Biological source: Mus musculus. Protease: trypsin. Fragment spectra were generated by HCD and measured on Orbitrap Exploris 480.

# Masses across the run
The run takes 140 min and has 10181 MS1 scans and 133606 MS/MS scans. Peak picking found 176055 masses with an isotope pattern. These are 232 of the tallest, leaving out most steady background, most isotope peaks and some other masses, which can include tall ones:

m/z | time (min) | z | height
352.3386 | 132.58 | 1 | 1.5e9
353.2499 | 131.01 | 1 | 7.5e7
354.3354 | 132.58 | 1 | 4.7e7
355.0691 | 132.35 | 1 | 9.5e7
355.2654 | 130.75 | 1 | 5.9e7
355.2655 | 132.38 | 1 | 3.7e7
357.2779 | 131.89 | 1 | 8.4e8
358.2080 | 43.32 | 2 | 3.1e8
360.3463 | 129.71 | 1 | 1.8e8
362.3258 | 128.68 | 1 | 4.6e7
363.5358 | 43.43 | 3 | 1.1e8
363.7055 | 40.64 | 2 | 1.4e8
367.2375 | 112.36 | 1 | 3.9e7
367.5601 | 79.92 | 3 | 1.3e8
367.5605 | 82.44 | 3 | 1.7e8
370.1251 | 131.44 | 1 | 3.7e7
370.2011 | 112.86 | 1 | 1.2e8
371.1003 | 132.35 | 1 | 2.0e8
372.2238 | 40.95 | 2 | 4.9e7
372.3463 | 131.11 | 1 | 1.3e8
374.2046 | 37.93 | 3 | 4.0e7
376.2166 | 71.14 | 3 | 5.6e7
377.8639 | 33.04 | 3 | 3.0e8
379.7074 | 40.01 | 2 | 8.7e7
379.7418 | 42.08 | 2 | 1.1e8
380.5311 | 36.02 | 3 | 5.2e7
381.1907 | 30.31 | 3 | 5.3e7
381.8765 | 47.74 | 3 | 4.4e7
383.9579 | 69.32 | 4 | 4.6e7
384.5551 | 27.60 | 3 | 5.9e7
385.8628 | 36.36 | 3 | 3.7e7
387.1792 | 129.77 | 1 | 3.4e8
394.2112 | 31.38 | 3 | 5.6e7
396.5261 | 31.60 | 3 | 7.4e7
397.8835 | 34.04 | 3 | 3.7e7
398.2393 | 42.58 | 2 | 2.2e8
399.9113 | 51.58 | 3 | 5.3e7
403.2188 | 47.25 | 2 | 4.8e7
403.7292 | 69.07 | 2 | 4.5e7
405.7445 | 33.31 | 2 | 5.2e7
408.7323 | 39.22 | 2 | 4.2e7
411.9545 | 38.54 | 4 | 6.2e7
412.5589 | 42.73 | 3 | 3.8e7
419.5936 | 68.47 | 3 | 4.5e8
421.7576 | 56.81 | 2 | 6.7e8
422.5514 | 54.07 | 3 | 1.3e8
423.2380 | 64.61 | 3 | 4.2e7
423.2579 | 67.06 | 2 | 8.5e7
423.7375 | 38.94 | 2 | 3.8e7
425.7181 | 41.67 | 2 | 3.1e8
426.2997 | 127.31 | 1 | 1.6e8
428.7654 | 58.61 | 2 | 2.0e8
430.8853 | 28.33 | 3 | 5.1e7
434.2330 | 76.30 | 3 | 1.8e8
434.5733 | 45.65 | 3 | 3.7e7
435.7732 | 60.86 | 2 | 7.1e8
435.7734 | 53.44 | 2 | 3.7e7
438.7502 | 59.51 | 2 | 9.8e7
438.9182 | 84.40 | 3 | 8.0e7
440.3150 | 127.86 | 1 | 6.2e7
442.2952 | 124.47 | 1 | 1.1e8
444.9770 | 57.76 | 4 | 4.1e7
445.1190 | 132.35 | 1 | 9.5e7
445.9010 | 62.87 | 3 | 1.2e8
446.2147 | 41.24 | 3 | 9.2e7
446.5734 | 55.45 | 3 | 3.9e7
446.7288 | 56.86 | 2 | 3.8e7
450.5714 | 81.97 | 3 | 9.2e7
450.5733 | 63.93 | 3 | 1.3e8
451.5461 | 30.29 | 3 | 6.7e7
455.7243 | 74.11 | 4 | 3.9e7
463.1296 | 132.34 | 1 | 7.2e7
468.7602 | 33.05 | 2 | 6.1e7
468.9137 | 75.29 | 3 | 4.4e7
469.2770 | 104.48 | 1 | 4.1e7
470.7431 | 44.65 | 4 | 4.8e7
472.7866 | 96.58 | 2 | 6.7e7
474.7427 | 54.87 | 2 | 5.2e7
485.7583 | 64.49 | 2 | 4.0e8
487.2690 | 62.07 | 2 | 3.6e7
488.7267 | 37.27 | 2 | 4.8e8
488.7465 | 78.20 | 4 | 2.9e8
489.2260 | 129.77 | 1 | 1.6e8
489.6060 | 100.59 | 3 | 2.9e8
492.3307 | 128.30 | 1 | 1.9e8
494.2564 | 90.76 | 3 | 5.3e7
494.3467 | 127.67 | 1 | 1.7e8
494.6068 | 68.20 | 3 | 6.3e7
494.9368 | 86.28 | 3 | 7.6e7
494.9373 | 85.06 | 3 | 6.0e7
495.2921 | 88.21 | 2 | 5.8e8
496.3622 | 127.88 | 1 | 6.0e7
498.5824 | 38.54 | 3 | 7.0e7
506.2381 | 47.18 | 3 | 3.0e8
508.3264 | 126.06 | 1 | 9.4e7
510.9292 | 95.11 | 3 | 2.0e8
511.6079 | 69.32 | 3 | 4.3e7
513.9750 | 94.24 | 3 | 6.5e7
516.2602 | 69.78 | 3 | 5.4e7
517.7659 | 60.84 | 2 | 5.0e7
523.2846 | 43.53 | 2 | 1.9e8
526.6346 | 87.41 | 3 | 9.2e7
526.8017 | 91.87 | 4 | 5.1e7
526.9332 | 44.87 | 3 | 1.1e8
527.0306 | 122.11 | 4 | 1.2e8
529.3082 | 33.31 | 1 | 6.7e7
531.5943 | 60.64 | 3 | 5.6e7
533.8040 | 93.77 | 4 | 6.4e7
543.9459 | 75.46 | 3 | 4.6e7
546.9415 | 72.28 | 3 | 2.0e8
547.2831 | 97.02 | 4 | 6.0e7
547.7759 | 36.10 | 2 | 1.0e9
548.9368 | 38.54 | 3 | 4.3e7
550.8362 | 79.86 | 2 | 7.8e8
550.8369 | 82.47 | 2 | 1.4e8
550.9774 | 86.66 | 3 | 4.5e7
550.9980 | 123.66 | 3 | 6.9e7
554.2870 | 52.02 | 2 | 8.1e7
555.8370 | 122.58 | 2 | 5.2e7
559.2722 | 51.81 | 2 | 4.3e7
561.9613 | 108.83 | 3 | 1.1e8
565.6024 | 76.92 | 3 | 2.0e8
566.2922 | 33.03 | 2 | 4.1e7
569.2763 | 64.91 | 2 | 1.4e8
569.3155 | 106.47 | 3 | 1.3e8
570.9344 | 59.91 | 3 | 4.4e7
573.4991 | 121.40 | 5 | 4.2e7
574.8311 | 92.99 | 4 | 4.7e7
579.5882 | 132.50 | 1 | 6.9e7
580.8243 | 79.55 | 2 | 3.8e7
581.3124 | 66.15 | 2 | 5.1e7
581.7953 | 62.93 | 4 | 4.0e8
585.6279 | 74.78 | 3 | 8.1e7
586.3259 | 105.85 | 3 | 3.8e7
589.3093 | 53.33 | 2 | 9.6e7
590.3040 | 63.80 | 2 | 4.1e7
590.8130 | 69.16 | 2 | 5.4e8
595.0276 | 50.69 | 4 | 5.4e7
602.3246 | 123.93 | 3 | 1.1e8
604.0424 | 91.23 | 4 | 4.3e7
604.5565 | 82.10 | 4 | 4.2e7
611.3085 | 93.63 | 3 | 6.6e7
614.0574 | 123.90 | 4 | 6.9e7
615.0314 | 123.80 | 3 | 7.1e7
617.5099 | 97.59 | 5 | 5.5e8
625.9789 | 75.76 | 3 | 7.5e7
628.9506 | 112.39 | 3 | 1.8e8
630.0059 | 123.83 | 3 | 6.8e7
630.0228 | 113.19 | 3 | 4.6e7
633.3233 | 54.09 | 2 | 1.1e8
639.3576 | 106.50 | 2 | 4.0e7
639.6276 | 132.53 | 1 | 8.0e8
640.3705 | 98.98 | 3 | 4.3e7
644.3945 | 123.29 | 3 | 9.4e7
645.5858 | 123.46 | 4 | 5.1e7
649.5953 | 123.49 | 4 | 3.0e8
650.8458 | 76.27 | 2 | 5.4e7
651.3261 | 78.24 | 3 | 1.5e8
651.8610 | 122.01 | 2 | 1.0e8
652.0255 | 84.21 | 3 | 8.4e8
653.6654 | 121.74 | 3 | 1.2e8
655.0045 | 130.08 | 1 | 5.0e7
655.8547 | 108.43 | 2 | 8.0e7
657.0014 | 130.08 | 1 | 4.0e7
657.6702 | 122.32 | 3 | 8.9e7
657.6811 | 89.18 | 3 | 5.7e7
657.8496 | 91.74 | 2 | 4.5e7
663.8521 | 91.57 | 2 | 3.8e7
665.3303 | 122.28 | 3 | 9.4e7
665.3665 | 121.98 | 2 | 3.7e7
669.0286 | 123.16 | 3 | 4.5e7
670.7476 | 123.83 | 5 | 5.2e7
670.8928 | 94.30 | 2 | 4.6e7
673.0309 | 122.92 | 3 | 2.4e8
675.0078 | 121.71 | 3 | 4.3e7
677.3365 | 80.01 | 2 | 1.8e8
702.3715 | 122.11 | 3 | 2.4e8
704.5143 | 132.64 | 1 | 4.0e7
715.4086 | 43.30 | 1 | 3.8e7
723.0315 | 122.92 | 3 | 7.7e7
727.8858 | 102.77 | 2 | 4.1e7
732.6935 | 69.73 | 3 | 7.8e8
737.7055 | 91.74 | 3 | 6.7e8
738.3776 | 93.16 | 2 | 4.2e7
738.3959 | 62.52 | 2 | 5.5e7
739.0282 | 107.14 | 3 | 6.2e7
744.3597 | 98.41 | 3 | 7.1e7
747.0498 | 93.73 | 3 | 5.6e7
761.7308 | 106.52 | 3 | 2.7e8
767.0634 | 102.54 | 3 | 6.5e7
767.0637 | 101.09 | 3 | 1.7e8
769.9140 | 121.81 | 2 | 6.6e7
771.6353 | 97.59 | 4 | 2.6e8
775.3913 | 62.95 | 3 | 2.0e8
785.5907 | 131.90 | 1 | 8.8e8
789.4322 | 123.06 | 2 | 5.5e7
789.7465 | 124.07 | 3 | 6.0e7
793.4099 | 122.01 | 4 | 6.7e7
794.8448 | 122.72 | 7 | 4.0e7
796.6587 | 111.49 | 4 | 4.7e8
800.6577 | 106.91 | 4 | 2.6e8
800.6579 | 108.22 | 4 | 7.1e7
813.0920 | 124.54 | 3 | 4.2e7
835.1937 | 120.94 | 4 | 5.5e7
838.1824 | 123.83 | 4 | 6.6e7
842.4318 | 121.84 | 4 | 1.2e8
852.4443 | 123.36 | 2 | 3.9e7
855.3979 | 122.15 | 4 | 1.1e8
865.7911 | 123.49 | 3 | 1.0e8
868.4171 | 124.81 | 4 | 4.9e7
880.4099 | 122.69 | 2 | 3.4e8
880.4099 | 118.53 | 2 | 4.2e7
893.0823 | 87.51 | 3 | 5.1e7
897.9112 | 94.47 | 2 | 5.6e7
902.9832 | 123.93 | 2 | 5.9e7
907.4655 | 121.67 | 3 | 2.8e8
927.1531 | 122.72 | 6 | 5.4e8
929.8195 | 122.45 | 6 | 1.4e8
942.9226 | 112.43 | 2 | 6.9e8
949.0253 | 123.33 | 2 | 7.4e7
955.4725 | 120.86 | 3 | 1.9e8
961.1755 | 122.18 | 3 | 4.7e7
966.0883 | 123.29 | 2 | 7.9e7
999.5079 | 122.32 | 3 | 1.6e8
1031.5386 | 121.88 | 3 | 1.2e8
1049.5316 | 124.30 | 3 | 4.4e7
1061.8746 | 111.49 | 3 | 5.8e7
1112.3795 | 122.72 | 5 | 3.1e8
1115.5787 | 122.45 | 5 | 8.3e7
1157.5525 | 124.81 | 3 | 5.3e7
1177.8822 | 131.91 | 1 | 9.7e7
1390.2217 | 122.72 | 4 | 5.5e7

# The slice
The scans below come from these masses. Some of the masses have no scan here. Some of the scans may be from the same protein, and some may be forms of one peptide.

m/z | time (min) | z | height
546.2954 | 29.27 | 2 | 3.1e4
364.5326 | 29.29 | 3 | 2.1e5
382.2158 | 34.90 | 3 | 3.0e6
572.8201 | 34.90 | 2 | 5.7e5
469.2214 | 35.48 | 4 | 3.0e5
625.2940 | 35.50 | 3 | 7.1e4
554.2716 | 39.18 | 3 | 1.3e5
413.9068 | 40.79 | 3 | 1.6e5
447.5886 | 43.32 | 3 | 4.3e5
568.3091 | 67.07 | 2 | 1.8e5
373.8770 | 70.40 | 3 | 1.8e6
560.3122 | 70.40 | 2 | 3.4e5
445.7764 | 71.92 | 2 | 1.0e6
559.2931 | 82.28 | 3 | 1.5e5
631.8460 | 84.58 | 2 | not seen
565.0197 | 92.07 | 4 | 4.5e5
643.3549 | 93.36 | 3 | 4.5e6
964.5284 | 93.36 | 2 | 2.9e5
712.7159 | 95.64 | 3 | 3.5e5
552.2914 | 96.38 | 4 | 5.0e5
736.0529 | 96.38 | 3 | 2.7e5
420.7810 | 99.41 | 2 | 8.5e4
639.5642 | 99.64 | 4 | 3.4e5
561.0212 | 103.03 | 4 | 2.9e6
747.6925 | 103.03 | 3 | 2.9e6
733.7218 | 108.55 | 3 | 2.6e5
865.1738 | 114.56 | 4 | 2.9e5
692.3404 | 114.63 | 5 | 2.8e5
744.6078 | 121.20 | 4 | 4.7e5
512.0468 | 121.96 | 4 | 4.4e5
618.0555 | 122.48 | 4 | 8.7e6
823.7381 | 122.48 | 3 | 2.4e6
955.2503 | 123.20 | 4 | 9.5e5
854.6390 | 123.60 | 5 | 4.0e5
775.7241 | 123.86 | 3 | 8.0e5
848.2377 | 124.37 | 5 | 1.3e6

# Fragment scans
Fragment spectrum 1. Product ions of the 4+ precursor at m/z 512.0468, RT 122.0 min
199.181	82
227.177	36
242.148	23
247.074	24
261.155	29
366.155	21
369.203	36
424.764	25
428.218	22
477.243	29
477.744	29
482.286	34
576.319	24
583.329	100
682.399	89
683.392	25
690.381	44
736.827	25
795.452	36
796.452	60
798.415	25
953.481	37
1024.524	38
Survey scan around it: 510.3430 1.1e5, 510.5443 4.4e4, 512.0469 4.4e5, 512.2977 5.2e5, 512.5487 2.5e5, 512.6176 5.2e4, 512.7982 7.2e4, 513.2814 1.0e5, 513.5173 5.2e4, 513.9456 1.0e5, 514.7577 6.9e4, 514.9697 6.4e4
Peak labels: 199.181 (a2); 227.177 (b2); 369.203 (y3); 424.764 (y8-18^2); 482.286 (y4); 583.329 (y5); 682.399 (y6)
Call: LLPELRDWGVALVTLHGR [probable, 90%]

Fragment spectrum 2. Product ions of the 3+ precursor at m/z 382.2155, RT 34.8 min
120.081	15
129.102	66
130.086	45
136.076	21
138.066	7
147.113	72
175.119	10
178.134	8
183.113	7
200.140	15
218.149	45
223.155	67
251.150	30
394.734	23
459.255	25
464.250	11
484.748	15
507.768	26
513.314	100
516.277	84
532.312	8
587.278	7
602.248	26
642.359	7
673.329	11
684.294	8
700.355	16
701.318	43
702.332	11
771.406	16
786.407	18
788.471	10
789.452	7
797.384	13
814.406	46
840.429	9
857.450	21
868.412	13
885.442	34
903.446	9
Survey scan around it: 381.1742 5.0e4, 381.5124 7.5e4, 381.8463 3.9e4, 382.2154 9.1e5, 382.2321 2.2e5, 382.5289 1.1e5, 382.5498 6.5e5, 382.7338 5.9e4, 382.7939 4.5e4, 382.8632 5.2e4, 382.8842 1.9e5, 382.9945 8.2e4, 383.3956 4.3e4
Peak labels: 129.102 (y1-18); 130.086 (y1-17); 147.113 (y1); 200.140 (a2); 218.149 (y2); 394.734 (y7^2); 459.255 (y8^2); 464.250 (b8^2); 507.768 (y9-17^2); 516.277 (y9^2); 786.407 (a7); 797.384 (b7-17); 814.406 (b7)
Call: INESRDVLAK [confident, 99%]

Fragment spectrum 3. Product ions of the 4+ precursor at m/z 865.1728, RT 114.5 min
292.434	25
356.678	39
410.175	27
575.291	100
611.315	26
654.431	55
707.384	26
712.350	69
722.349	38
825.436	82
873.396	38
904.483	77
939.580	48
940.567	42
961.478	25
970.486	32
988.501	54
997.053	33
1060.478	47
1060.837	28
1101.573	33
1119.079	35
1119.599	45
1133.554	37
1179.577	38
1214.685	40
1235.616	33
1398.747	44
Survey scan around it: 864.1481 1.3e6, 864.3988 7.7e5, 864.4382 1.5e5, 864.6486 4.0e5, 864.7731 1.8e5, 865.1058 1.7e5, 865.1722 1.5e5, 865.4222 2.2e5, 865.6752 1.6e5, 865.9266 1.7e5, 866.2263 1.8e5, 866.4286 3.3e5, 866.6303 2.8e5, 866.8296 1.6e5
Peak labels: 356.678 (y7^2); 575.291 (y6); 712.350 (y7); 825.436 (y8); 873.396 (b8); 904.483 (y17^2); 970.486 (y9-18); 988.501 (y9); 1101.573 (y10); 1214.685 (y11); 1235.616 (b22^2)
Call: NAQGKDQMWYEDALASNHAIILYLHGNAGTR [probable, 90%]

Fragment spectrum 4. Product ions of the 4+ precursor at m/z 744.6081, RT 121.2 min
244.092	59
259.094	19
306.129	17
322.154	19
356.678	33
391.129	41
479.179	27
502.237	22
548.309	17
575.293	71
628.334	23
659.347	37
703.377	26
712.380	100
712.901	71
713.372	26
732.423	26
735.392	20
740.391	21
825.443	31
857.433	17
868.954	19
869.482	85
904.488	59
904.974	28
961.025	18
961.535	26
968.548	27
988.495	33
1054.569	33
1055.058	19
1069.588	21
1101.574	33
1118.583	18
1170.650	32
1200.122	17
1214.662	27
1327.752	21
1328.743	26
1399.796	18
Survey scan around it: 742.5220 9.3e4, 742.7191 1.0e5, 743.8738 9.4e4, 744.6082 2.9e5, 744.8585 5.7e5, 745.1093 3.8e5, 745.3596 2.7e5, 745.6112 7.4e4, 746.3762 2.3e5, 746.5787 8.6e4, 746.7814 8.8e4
Compared with scan 3, the neutral mass is about 482.26 Da lighter. The peaks in common include scan 3's y6, y7^2, y8, y9, y10, y11 and y17^2. Shifted by that mass: that scan's b8 to 391.129 (b3 here).
Peak labels: 244.092 (b2); 356.678 (y7^2); 391.129 (b3); 479.179 (int. YEDA); 575.293 (y6); 825.443 (y8); 868.954 (y16^2); 904.488 (y17^2); 961.025 (y18^2); 961.535 (y18^2+i); 988.495 (y9); 1101.574 (y10); 1118.583 (y21^2); 1200.122 (y22^2); 1214.662 (y11); 1327.752 (y12)
Call: DQM(+15.99)WYEDALASNHAIILYLHGNAGTR [confident, 99%]

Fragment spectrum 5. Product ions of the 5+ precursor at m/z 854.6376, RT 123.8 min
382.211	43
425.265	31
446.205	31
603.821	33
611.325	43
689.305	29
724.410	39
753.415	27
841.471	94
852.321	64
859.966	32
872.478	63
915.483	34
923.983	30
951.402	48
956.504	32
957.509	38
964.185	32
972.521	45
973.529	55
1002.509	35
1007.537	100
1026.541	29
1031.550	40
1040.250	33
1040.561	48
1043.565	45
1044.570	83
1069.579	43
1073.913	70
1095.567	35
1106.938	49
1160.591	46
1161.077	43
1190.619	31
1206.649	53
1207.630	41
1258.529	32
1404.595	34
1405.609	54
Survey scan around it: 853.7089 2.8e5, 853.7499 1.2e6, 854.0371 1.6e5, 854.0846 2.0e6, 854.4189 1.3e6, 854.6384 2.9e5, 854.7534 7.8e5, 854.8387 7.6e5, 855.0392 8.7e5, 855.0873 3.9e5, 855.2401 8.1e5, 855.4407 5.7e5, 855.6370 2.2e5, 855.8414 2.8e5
Peak labels: 382.211 (b5-64); 446.205 (b5); 603.821 (y11^2); 753.415 (y13^2); 841.471 (y8); 852.321 (b9); 859.966 (y15^2); 915.483 (y16-17^2); 923.983 (y16^2); 951.402 (b10); 956.504 (y9); 957.509 (y9+i); 964.185 (y25^3); 1069.579 (y10); 1073.913 (y28^3); 1095.567 (y19^2); 1106.938 (y29^3); 1206.649 (y11)
Call: GAAM(+15.99)VGSDM(+15.99)VVTVEFTNPLKETLQNVWIHLDGPGVMRPK [probable, 90%]
Further peaks fit a co-eluting peptide: LQEGYDHSYYFIATFIADHIR, charge 3, m/z 853.75; its peaks: 425.265 (y3); 611.325 (y5); 724.410 (y6); 972.521 (y8); 1043.565 (y9)

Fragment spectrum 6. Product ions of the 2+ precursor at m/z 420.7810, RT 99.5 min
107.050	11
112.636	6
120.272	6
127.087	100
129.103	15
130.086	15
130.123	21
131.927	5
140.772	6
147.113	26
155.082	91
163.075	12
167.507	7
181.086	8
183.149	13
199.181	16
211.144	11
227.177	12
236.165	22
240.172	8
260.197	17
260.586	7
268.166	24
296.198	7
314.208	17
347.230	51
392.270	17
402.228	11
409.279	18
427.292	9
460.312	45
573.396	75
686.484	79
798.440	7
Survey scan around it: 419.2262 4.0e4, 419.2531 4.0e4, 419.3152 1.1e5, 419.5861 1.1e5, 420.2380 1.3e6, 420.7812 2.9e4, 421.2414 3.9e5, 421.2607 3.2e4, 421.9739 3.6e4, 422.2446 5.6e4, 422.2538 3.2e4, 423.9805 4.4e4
Peak labels: 127.087 (a2); 129.103 (y1-18); 130.086 (y1-17); 147.113 (y1); 155.082 (b2); 183.149 (int. PL-28); 199.181 (int. LL-28); 211.144 (int. PL); 227.177 (int. LL); 240.172 (a3); 260.197 (y2); 268.166 (b3); 296.198 (int. LIS-18); 314.208 (int. LIS); 347.230 (y3); 392.270 (y7^2); 427.292 (int. LLIS); 460.312 (y4); 573.396 (y5); 686.484 (y6)
Call: GPLLISLK [confident, 99%]

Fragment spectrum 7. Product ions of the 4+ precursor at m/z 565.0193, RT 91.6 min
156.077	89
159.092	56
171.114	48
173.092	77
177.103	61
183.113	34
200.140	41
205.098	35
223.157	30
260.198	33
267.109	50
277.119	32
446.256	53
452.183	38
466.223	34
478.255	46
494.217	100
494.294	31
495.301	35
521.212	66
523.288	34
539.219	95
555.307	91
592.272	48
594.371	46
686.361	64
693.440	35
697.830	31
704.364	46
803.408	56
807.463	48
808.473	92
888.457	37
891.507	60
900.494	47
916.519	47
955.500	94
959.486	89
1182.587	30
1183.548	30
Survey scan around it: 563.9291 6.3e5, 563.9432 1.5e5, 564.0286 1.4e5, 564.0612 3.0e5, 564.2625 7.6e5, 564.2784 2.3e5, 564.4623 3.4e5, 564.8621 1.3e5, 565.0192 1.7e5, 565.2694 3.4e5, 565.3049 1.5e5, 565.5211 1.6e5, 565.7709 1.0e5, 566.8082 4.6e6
Peak labels: 260.198 (y2); 267.109 (b2); 452.183 (b4); 521.212 (b5-18); 539.219 (b5); 704.364 (y6); 916.519 (y8)
Call: HEQGSIEM(+15.99)FEHLVNSNELK [probable, 90%]

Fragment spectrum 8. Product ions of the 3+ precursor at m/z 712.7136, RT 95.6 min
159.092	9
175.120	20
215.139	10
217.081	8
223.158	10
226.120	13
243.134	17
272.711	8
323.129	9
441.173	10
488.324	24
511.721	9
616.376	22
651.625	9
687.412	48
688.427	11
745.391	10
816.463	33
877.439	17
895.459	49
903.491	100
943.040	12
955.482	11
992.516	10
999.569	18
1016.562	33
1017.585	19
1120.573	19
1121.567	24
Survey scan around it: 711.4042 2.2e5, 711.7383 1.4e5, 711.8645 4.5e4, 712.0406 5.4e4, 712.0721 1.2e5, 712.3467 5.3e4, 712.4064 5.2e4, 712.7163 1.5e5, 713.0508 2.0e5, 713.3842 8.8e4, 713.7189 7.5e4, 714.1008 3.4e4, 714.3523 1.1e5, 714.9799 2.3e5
Peak labels: 175.120 (y1); 215.139 (a2); 217.081 (int. TD); 226.120 (int. PQ); 243.134 (b2); 441.173 (int. HSTD); 488.324 (y4); 616.376 (y5); 687.412 (y6); 816.463 (y7); 877.439 (b8-18); 895.459 (b8); 903.491 (y8); 992.516 (b9); 1016.562 (y9); 1120.573 (b10); 1121.567 (b10+i)
Call: LEVLHSTDPQLSEAQSILR [confident, 99%]

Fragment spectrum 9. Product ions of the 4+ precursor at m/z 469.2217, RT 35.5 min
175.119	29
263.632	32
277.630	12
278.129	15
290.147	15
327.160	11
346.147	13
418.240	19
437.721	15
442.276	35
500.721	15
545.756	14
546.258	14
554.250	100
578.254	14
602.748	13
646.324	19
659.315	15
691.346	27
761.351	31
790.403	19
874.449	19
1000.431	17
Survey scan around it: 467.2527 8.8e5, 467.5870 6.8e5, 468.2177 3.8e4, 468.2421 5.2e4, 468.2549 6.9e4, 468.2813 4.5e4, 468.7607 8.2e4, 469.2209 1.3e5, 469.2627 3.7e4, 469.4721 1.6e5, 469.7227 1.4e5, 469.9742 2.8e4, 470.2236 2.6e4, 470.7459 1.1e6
Peak labels: 175.119 (y1); 277.630 (b4^2); 290.147 (y2); 327.160 (b5^2); 418.240 (y3); 437.721 (y7^2); 500.721 (b8^2); 545.756 (y9^2); 546.258 (y9^2+i); 554.250 (b4); 646.324 (y5); 761.351 (y6); 874.449 (y7); 1000.431 (b8)
Call: MREHVMSEIDNNKDR [confident, 99%]

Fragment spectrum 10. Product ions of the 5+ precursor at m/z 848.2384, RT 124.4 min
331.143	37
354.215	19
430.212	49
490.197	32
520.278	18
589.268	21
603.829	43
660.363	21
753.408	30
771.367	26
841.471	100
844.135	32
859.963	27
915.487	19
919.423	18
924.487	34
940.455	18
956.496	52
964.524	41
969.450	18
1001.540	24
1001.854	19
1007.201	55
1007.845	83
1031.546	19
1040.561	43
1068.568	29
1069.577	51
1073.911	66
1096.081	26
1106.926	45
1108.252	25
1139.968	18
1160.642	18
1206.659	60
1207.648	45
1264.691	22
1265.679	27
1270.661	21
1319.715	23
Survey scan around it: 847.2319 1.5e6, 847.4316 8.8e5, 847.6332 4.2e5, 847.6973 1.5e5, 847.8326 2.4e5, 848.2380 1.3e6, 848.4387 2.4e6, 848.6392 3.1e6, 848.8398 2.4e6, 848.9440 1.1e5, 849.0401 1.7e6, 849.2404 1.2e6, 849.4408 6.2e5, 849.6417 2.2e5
Against scan 5, the neutral mass is about 32.00 Da lighter. The peaks in common include scan 5's y9, y10, y11, y11^2, y13^2, y15^2, y28^3 and y29^3.
Peak labels: 331.143 (b4); 430.212 (b5); 603.829 (y11^2); 660.363 (y12^2); 753.408 (y13^2); 841.471 (y8); 859.963 (y15^2); 915.487 (y16-17^2); 956.496 (y9); 1007.201 (y26^3); 1069.577 (y10); 1073.911 (y28^3); 1106.926 (y29^3); 1139.968 (y30^3); 1206.659 (y11); 1207.648 (y21-17^2); 1264.691 (y22^2); 1319.715 (y12)
Call: GAAMVGSDMVVTVEFTNPLKETLQNVWIHLDGPGVMRPK [probable, 90%]

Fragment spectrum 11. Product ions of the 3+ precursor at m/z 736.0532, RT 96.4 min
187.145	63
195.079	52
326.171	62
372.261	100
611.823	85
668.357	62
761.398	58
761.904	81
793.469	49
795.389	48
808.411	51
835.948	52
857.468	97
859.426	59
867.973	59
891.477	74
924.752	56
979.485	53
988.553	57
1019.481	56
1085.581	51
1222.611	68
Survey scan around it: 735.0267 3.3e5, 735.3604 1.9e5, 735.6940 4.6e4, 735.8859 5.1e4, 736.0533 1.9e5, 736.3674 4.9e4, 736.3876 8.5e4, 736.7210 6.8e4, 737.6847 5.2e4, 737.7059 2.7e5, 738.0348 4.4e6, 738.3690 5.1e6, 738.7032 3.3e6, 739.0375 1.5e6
Peak labels: 326.171 (b3-18); 611.823 (y11^2); 668.357 (y12^2); 761.398 (y13^2); 761.904 (y13^2+i); 793.469 (y8-64); 857.468 (y8); 867.973 (y15^2); 1085.581 (y10)
Call: ETLQNVWIHLDGPGVM(+15.99)RPK [probable, 90%]

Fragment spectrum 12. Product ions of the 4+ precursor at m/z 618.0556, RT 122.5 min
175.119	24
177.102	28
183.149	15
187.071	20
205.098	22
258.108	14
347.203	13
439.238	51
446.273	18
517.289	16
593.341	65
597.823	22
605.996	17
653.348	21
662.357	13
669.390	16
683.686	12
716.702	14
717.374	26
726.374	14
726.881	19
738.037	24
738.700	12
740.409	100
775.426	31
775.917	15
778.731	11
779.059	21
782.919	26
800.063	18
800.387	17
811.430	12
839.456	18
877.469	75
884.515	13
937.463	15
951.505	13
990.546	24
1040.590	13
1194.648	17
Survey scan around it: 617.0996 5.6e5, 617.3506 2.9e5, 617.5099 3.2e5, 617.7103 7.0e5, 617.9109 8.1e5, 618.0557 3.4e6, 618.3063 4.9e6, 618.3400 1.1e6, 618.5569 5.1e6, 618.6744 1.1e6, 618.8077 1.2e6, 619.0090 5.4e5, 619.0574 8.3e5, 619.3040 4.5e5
Peak labels: 175.119 (y1); 177.102 (int. GF-28); 187.071 (int. GE); 205.098 (int. GF); 258.108 (b3); 347.203 (y3); 439.238 (y7^2); 446.273 (y4); 593.341 (y5); 597.823 (y10^2); 653.348 (y11-17^2); 683.686 (y17^3); 717.374 (y12-18^2); 726.374 (y12^2); 726.881 (y12^2+i); 738.037 (y18^3); 740.409 (y6); 782.919 (y13^2); 800.063 (y20^3); 839.456 (y14^2); 877.469 (y7); 951.505 (y16^2); 990.546 (y8); 1194.648 (y10)
Call: AGEYM(+15.99)SHLLEQGFLHFFVTAR [confident, 99%]

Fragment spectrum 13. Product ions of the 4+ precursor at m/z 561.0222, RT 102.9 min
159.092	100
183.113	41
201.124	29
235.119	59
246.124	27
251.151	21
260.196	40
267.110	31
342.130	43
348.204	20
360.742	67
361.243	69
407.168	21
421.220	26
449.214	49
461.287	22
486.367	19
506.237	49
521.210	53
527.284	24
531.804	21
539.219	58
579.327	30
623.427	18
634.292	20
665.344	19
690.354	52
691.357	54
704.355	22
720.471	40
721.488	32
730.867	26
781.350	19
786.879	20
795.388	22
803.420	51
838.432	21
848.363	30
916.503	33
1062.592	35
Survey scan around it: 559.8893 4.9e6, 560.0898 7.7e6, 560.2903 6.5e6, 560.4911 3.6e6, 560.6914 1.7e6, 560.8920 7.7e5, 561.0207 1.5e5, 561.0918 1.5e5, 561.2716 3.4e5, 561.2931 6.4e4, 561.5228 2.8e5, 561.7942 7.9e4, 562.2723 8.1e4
Against scan 7, this peptide measures about 15.99 Da lighter. The peaks in common include that scan's b2, b5, y2, y6 and y8.
Peak labels: 260.196 (y2); 267.110 (b2); 521.210 (b5-18); 527.284 (y9^2); 539.219 (b5); 634.292 (b6-18); 665.344 (y11^2); 704.355 (y6); 730.867 (y12^2); 781.350 (b7); 786.879 (y13-17^2); 795.388 (y13^2); 803.420 (y7); 916.503 (y8)
Call: HEQGSIEMFEHLVNSNELK [confident, 99%]

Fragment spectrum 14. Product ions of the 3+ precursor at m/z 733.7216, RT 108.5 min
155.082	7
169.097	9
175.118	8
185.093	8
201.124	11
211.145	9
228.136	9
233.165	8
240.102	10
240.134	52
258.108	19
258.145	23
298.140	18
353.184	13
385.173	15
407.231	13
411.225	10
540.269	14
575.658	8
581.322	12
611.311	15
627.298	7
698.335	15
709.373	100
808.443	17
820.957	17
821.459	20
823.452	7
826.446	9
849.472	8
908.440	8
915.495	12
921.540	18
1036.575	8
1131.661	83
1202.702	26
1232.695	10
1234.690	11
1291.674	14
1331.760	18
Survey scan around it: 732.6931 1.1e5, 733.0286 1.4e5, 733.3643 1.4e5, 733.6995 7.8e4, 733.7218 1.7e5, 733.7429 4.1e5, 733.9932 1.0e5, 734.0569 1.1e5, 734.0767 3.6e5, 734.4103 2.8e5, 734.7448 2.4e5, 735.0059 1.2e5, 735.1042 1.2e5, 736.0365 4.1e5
Peak labels: 240.102 (b2-18); 258.108 (b2); 353.184 (b3-18); 407.231 (y3); 820.957 (y14^2); 821.459 (y14^2+i); 849.472 (y15^2); 908.440 (y7)
Call: EQIMGPPITPVKDSLWPYK [probable, 90%]
Further peaks fit a co-eluting peptide: GTVISPAELEAPILVPHTAQR, charge 3, m/z 733.74; its peaks: 175.118 (y1); 258.145 (b3); 709.373 (y6); 808.443 (y7); 1131.661 (y10); 1202.702 (y11)

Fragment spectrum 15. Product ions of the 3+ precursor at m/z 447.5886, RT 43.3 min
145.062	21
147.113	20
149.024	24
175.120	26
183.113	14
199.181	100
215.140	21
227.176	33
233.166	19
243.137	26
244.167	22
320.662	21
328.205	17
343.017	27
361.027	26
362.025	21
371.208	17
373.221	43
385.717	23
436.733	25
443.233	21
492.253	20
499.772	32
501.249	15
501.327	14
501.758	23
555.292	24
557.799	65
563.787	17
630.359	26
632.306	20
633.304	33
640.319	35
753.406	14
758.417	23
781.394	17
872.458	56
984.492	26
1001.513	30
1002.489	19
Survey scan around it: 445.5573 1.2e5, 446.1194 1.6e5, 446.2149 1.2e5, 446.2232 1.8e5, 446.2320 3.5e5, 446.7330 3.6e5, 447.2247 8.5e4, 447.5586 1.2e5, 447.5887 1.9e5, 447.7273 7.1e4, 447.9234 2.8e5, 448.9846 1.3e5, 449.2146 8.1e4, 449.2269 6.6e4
Peak labels: 199.181 (a2); 215.140 (int. IE-28); 227.176 (b2); 243.137 (int. IE); 373.221 (y3); 436.733 (y7^2); 492.253 (y8-18^2); 557.799 (y9^2); 630.359 (y5); 758.417 (y6); 872.458 (y7); 1001.513 (y8)
Call: LIIENQEKPRT [confident, 99%]

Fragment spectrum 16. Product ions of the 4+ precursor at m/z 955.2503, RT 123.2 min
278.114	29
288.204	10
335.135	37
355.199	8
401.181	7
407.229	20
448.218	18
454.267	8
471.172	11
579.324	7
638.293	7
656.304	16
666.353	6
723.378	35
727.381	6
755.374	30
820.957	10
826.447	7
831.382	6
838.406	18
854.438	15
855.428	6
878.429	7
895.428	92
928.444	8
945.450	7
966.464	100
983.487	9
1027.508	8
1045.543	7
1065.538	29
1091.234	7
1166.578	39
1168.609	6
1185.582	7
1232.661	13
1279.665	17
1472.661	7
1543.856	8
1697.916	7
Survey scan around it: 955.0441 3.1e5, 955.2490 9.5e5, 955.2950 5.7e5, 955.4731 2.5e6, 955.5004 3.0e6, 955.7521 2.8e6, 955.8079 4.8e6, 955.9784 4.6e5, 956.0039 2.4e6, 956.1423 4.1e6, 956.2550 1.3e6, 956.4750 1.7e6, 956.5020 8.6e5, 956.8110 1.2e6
Peak labels: 278.114 (b2); 335.135 (b3); 407.229 (y3); 448.218 (b4); 471.172 (int. PEED); 755.374 (b7-18); 820.957 (y14^2); 1091.234 (y28^3); 1232.661 (y10); 1543.856 (y13); 1697.916 (y15)
Call: NYGLVPEEDITFIKEQIMGPPITPVKDSLWPYK [probable, 90%]

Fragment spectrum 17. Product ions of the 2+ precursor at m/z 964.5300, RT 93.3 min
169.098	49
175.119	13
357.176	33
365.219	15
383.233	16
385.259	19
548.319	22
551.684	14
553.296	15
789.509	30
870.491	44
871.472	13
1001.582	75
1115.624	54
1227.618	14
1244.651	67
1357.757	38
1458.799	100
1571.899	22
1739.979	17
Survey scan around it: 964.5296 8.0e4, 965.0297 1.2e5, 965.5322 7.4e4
Peak labels: 169.098 (int. PA); 175.119 (y1); 357.176 (b4); 383.233 (int. TPAI); 385.259 (y3); 548.319 (y4); 553.296 (b6-18); 789.509 (y6); 870.491 (y15^2); 1001.582 (y8); 1115.624 (y9); 1227.618 (y10-17); 1244.651 (y10); 1357.757 (y11); 1458.799 (y12); 1571.899 (y13); 1739.979 (y15)
Call: STPAITLENPDIKYPLR [confident, 99%]

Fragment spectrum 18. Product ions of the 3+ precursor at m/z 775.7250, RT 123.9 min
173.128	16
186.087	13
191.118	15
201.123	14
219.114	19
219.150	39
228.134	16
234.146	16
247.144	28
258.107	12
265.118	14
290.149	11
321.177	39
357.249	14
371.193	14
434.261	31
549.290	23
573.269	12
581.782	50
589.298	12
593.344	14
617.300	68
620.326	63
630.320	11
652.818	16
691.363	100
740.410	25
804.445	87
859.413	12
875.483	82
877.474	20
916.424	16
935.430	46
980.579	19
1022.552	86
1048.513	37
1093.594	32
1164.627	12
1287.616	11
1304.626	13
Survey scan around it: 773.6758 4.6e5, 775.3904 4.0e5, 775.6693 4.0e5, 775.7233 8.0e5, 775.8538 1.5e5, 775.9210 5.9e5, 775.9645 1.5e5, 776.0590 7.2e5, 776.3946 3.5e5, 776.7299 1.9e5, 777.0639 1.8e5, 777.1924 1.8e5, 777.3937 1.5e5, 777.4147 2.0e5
Against scan 12, the neutral mass is about 144.04 Da lighter. The peaks in common include that scan's y5, y6 and y7.
Peak labels: 265.118 (a2); 593.344 (y5); 740.410 (y6); 877.474 (y7)
Call: EYMSHLLEQGFLHFFVTAR [possible, 60%]

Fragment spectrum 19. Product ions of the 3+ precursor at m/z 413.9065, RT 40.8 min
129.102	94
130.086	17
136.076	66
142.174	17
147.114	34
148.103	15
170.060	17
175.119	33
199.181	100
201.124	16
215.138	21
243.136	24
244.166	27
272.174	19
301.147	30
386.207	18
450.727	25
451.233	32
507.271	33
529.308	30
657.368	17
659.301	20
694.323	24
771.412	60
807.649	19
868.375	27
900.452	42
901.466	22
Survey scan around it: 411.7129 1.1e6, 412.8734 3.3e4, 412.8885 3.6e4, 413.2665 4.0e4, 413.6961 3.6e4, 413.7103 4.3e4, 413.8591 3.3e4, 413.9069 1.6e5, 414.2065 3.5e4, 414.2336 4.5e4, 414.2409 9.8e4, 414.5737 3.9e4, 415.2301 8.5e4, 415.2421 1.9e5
Compared with scan 15, this peptide measures about 101.05 Da lighter. Shifted by that mass, divided by the ion's charge: scan 15's y3 to 272.174 (y2 here), y5 to 529.308 (y4 here), y6 to 657.368 (y5 here), y7 to 771.412 (y6 here), y7^2 to 386.207 (y6^2 here).
Peak labels: 175.119 (y1); 199.181 (a2); 272.174 (y2); 386.207 (y6^2); 450.727 (y7^2); 507.271 (y8^2); 529.308 (y4); 657.368 (y5); 771.412 (y6); 900.452 (y7)
Call: LIIENQEKPR [confident, 99%]

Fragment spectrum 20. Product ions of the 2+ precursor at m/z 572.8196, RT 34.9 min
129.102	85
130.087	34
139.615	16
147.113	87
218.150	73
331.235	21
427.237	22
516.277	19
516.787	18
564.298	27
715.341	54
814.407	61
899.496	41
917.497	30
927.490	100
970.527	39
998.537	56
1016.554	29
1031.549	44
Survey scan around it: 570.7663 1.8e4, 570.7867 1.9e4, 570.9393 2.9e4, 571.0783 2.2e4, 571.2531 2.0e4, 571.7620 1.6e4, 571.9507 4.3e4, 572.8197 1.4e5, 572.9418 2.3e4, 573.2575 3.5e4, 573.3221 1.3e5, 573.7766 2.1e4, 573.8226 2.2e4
Same neutral mass as scan 2, at another charge and at about the same time. Shared peaks include scan 2's b7, y1, y2 and y9^2.
Peak labels: 129.102 (y1-18); 130.087 (y1-17); 147.113 (y1); 218.150 (y2); 331.235 (y3); 516.277 (y9^2); 715.341 (b6); 814.407 (b7); 899.496 (y8-18); 917.497 (y8); 927.490 (b8); 970.527 (a9); 998.537 (b9); 1031.549 (y9)
Call: INESRDVLAK [confident, 99%]

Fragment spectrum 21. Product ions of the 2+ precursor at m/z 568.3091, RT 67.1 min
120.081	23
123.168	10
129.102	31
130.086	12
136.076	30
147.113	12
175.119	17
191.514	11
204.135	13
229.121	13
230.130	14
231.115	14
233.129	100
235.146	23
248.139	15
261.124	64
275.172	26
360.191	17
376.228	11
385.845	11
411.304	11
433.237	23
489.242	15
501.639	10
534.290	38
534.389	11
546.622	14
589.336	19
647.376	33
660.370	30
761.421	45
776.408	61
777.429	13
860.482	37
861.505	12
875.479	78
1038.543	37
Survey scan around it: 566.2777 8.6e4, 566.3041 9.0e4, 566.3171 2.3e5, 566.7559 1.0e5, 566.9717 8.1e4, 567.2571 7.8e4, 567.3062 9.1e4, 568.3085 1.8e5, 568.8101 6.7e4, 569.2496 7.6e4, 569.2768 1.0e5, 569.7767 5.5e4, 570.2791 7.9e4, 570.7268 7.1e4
Peak labels: 129.102 (y1-18); 130.086 (y1-17); 136.076 (imm. Y); 147.113 (y1); 204.135 (y2); 229.121 (int. VE); 233.129 (a2); 261.124 (b2); 275.172 (y3); 360.191 (b3); 433.237 (y5); 489.242 (b4); 534.290 (y6); 647.376 (y7); 776.408 (y8); 875.479 (y9); 1038.543 (y10)
Call: PYVEITGTAGK [probable, 90%]

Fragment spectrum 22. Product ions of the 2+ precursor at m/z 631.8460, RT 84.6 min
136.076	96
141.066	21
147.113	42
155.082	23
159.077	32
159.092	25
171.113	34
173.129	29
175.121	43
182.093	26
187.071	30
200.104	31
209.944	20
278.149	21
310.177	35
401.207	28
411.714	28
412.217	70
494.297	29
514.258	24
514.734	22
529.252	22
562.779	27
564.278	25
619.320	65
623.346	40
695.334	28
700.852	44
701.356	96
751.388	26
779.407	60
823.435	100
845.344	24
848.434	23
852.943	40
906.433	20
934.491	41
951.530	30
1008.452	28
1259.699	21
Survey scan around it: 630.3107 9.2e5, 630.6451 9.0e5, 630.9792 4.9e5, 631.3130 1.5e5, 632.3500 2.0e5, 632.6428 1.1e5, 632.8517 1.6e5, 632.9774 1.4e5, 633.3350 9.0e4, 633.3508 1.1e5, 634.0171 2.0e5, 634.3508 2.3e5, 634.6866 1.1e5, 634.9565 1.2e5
Peak labels: none made
Call: no confident match

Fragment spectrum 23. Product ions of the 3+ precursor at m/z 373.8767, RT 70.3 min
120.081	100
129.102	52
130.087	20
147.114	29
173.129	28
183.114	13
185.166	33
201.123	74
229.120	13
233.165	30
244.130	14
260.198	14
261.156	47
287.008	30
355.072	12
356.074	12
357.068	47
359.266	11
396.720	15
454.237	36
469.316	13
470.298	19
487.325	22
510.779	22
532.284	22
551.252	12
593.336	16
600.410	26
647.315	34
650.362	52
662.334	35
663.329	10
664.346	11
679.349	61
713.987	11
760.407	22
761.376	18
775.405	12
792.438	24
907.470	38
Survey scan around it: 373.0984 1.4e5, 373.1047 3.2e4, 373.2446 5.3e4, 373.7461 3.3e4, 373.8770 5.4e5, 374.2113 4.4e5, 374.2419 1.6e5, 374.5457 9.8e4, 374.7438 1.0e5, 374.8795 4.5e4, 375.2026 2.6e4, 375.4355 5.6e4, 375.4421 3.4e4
Peak labels: 120.081 (imm. F); 129.102 (y1-18); 130.087 (y1-17); 147.114 (y1); 185.166 (a2); 201.123 (int. LD-28); 229.120 (int. LD); 244.130 (y2-17); 261.156 (y2); 396.720 (y6^2); 454.237 (y7^2); 510.779 (y8^2); 532.284 (y4); 662.334 (y5-17); 679.349 (y5); 775.405 (y6-17); 792.438 (y6); 907.470 (y7)
Call: VLDIFRDNK [confident, 99%]

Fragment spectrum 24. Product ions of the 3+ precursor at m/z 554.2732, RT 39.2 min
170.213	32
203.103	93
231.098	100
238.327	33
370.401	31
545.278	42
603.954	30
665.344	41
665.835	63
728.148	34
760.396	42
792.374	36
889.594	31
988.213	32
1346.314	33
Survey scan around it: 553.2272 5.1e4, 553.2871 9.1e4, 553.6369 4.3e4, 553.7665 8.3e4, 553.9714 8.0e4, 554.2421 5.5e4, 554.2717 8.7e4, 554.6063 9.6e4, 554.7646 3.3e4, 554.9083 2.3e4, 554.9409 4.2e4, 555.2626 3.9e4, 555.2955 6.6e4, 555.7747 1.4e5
Peak labels: 203.103 (a2); 231.098 (b2); 665.344 (y11^2); 760.396 (y6)
Call: TETPTEELKQNENK [possible, 60%]

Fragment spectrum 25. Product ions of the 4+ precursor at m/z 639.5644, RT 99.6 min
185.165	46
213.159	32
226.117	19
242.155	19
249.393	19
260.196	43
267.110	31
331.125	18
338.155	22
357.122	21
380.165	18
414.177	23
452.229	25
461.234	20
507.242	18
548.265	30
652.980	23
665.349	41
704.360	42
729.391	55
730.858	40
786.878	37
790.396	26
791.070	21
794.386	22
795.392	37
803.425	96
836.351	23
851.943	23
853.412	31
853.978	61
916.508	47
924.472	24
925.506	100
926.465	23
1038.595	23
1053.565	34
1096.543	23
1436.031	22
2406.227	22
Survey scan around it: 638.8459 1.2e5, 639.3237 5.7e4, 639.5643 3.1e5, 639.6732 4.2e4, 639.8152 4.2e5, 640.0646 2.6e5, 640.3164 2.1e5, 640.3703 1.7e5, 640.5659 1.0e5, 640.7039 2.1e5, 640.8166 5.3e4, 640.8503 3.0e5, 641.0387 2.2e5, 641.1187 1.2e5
Relative to scan 13, this peptide measures about 314.17 Da heavier. Recurring here: scan 13's y2, y6, y7, y8, y11^2, y12^2 and y13^2.
Peak labels: 260.196 (y2); 331.125 (int. SNE); 414.177 (int. FEH); 548.265 (b9^2); 665.349 (y11^2); 704.360 (y6); 730.858 (y12^2); 786.878 (y13-17^2); 790.396 (y20^3); 795.392 (y13^2); 803.425 (y7); 851.943 (y14^2); 916.508 (y8); 1053.565 (y9)
Call: WKHEQGSIEMFEHLVNSNELK [confident, 99%]

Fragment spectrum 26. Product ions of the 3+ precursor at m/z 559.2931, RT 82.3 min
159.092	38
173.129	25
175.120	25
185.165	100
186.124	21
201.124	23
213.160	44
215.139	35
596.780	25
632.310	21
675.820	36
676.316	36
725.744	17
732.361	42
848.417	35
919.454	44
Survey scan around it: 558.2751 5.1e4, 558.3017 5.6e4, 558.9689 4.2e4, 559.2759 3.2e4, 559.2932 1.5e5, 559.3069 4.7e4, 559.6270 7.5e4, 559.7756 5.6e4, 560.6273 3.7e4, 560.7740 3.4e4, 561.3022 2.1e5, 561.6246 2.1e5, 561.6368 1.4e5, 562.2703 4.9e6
Peak labels: 159.092 (imm. W); 173.129 (int. IS-28); 175.120 (y1); 185.165 (a2); 201.124 (int. IS); 213.160 (b2); 596.780 (y10^2); 632.310 (y11^2); 675.820 (y12^2); 676.316 (y12^2+i); 732.361 (y13^2); 848.417 (y7); 919.454 (y8)
Call: LVISASWAKDDDISR [confident, 99%]

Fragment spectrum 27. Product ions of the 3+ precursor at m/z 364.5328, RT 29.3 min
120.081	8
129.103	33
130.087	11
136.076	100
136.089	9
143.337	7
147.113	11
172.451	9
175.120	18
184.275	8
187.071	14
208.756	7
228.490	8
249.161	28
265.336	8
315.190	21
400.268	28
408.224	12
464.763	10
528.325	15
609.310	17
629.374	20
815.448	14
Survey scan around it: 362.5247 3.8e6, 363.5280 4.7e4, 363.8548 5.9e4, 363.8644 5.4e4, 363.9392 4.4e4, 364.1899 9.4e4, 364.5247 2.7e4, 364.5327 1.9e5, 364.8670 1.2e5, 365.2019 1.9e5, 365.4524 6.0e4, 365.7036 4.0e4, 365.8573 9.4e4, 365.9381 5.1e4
Peak labels: 136.076 (imm. Y); 175.120 (y1); 187.071 (int. GE); 249.161 (a2); 315.190 (y5^2); 400.268 (y3); 408.224 (y7^2); 464.763 (y8^2); 528.325 (y4); 629.374 (y5); 815.448 (y7)
Call: YLGETQPKR [confident, 99%]

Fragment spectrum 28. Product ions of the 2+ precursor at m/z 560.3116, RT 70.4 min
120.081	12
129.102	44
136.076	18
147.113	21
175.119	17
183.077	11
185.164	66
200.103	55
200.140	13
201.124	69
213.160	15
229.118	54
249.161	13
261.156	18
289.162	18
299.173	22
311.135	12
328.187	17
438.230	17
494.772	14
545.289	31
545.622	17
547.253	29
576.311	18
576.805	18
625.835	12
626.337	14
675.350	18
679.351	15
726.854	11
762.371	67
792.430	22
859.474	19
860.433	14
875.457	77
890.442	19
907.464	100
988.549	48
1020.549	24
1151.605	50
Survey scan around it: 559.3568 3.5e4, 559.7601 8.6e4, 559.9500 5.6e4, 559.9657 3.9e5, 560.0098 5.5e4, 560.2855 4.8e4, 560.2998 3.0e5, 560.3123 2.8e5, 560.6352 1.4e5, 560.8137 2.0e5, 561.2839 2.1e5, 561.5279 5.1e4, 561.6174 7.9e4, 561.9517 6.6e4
Same neutral mass as scan 23, in a different charge state and at about the same time. Recurring here: scan 23's y1, y2, y5, y6 and y7.
Peak labels: 120.081 (imm. F); 129.102 (y1-18); 147.113 (y1); 185.164 (a2); 213.160 (b2); 261.156 (y2); 328.187 (b3); 679.351 (y5); 792.430 (y6); 859.474 (b7); 890.442 (y7-17); 907.464 (y7); 1020.549 (y8)
Call: VLDIFRDNK [confident, 99%]
Further peaks fit a co-eluting peptide: VEAQVYILSKEEGGR, charge 3, m/z 559.97; its peaks: 175.119 (y1); 229.118 (b2); 289.162 (y3); 762.371 (y7); 875.457 (y8); 988.549 (y9); 1151.605 (y10)

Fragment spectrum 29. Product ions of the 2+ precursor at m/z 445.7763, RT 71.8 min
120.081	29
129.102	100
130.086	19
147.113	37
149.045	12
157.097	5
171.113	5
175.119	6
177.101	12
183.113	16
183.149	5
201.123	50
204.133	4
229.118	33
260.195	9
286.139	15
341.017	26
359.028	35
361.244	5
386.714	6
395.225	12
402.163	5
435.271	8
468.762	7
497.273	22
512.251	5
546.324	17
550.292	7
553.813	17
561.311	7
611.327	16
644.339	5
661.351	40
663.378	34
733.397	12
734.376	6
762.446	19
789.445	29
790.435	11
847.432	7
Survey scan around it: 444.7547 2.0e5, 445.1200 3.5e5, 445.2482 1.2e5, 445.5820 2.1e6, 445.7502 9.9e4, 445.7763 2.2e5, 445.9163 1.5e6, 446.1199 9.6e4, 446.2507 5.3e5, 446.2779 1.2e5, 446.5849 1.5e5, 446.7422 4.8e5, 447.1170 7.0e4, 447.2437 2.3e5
Peak labels: 120.081 (imm. F); 175.119 (y1); 435.271 (y3); 550.292 (y4); 663.378 (y5); 762.446 (y6)
Call: KVLDIFR [probable, 90%]
Further peaks fit a co-eluting peptide: LDLGFKDGQTIK, charge 3, m/z 445.58; its peaks: 147.113 (y1); 229.118 (b2); 260.195 (y2); 361.244 (y3); 546.324 (y5); 661.351 (y6); 789.445 (y7)

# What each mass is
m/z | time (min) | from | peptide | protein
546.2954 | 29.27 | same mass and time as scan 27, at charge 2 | YLGETQPKR | Samhd1
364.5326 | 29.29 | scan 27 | YLGETQPKR | Samhd1
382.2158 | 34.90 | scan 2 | INESRDVLAK | F13a1
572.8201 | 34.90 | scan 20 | INESRDVLAK | F13a1
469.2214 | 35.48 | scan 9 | MREHVMSEIDNNKDR | Nucb2
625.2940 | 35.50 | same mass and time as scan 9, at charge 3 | MREHVMSEIDNNKDR | Nucb2
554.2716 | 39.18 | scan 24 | TETPTEELKQNENK (uncertain) | Nipbl, if the peptide is right
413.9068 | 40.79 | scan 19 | LIIENQEKPR | Lyrm4
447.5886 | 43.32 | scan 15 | LIIENQEKPRT | Lyrm4
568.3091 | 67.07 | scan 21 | PYVEITGTAGK | Samhd1
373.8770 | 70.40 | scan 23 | VLDIFRDNK | Samhd1
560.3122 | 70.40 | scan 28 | VLDIFRDNK | Samhd1
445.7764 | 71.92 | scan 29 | KVLDIFR | Samhd1
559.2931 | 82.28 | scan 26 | LVISASWAKDDDISR | Exoc4
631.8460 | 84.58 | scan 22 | unlabelled | -
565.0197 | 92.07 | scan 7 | HEQGSIEM(+15.99)FEHLVNSNELK | Samhd1
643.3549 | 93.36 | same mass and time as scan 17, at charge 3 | STPAITLENPDIKYPLR | Cyb5r3
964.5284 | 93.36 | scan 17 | STPAITLENPDIKYPLR | Cyb5r3
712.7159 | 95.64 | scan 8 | LEVLHSTDPQLSEAQSILR | Samhd1
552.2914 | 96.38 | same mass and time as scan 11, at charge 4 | ETLQNVWIHLDGPGVM(+15.99)RPK | F13a1
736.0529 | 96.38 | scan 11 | ETLQNVWIHLDGPGVM(+15.99)RPK | F13a1
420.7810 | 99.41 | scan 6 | GPLLISLK | Coro1a
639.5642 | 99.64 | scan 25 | WKHEQGSIEMFEHLVNSNELK | Samhd1
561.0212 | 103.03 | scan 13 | HEQGSIEMFEHLVNSNELK | Samhd1
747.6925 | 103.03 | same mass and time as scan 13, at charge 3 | HEQGSIEMFEHLVNSNELK | Samhd1
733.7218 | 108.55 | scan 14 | EQIMGPPITPVKDSLWPYK | Samhd1
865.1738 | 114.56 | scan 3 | NAQGKDQMWYEDALASNHAIILYLHGNAGTR | Abhd12
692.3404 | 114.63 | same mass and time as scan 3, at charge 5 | NAQGKDQMWYEDALASNHAIILYLHGNAGTR | Abhd12
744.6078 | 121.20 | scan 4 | DQM(+15.99)WYEDALASNHAIILYLHGNAGTR | Abhd12
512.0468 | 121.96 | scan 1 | LLPELRDWGVALVTLHGR | Dus3l
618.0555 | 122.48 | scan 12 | AGEYM(+15.99)SHLLEQGFLHFFVTAR | F13a1
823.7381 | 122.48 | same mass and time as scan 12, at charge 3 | AGEYM(+15.99)SHLLEQGFLHFFVTAR | F13a1
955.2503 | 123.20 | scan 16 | NYGLVPEEDITFIKEQIMGPPITPVKDSLWPYK | Samhd1
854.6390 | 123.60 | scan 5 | GAAM(+15.99)VGSDM(+15.99)VVTVEFTNPLKETLQNVWIHLDGPGVMRPK | F13a1
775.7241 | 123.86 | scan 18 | EYMSHLLEQGFLHFFVTAR (uncertain) | F13a1, if the peptide is right
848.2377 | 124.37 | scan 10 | GAAMVGSDMVVTVEFTNPLKETLQNVWIHLDGPGVMRPK | F13a1

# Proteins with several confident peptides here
- Scans 2, 5, 10, 11, 12 and 20: 4 peptides of Coagulation factor XIII A chain (F13a1, Q8BH61). These scans cover residues 592-622 and 639-677 of its 732 residues. Scan 18 may belong here too.
- Scans 3 and 4: 2 peptides of Lysophosphatidylserine lipase ABHD12 (Abhd12, Q99LR1). These scans cover residues 151-181 of its 398 residues.
- Scans 7, 8, 13, 14, 16, 21, 23, 25, 27, 28 and 29: 9 peptides of Deoxynucleoside triphosphate triphosphohydrolase SAMHD1 (Samhd1, Q60710). These scans cover residues 95-104, 263-283, 288-320, 438-448, 471-489 and 499-507 of its 658 residues.
- Scans 15 and 19: 2 peptides of LYR motif-containing protein 4 (Lyrm4, Q8K215). These scans cover residues 81-91 of its 91 residues.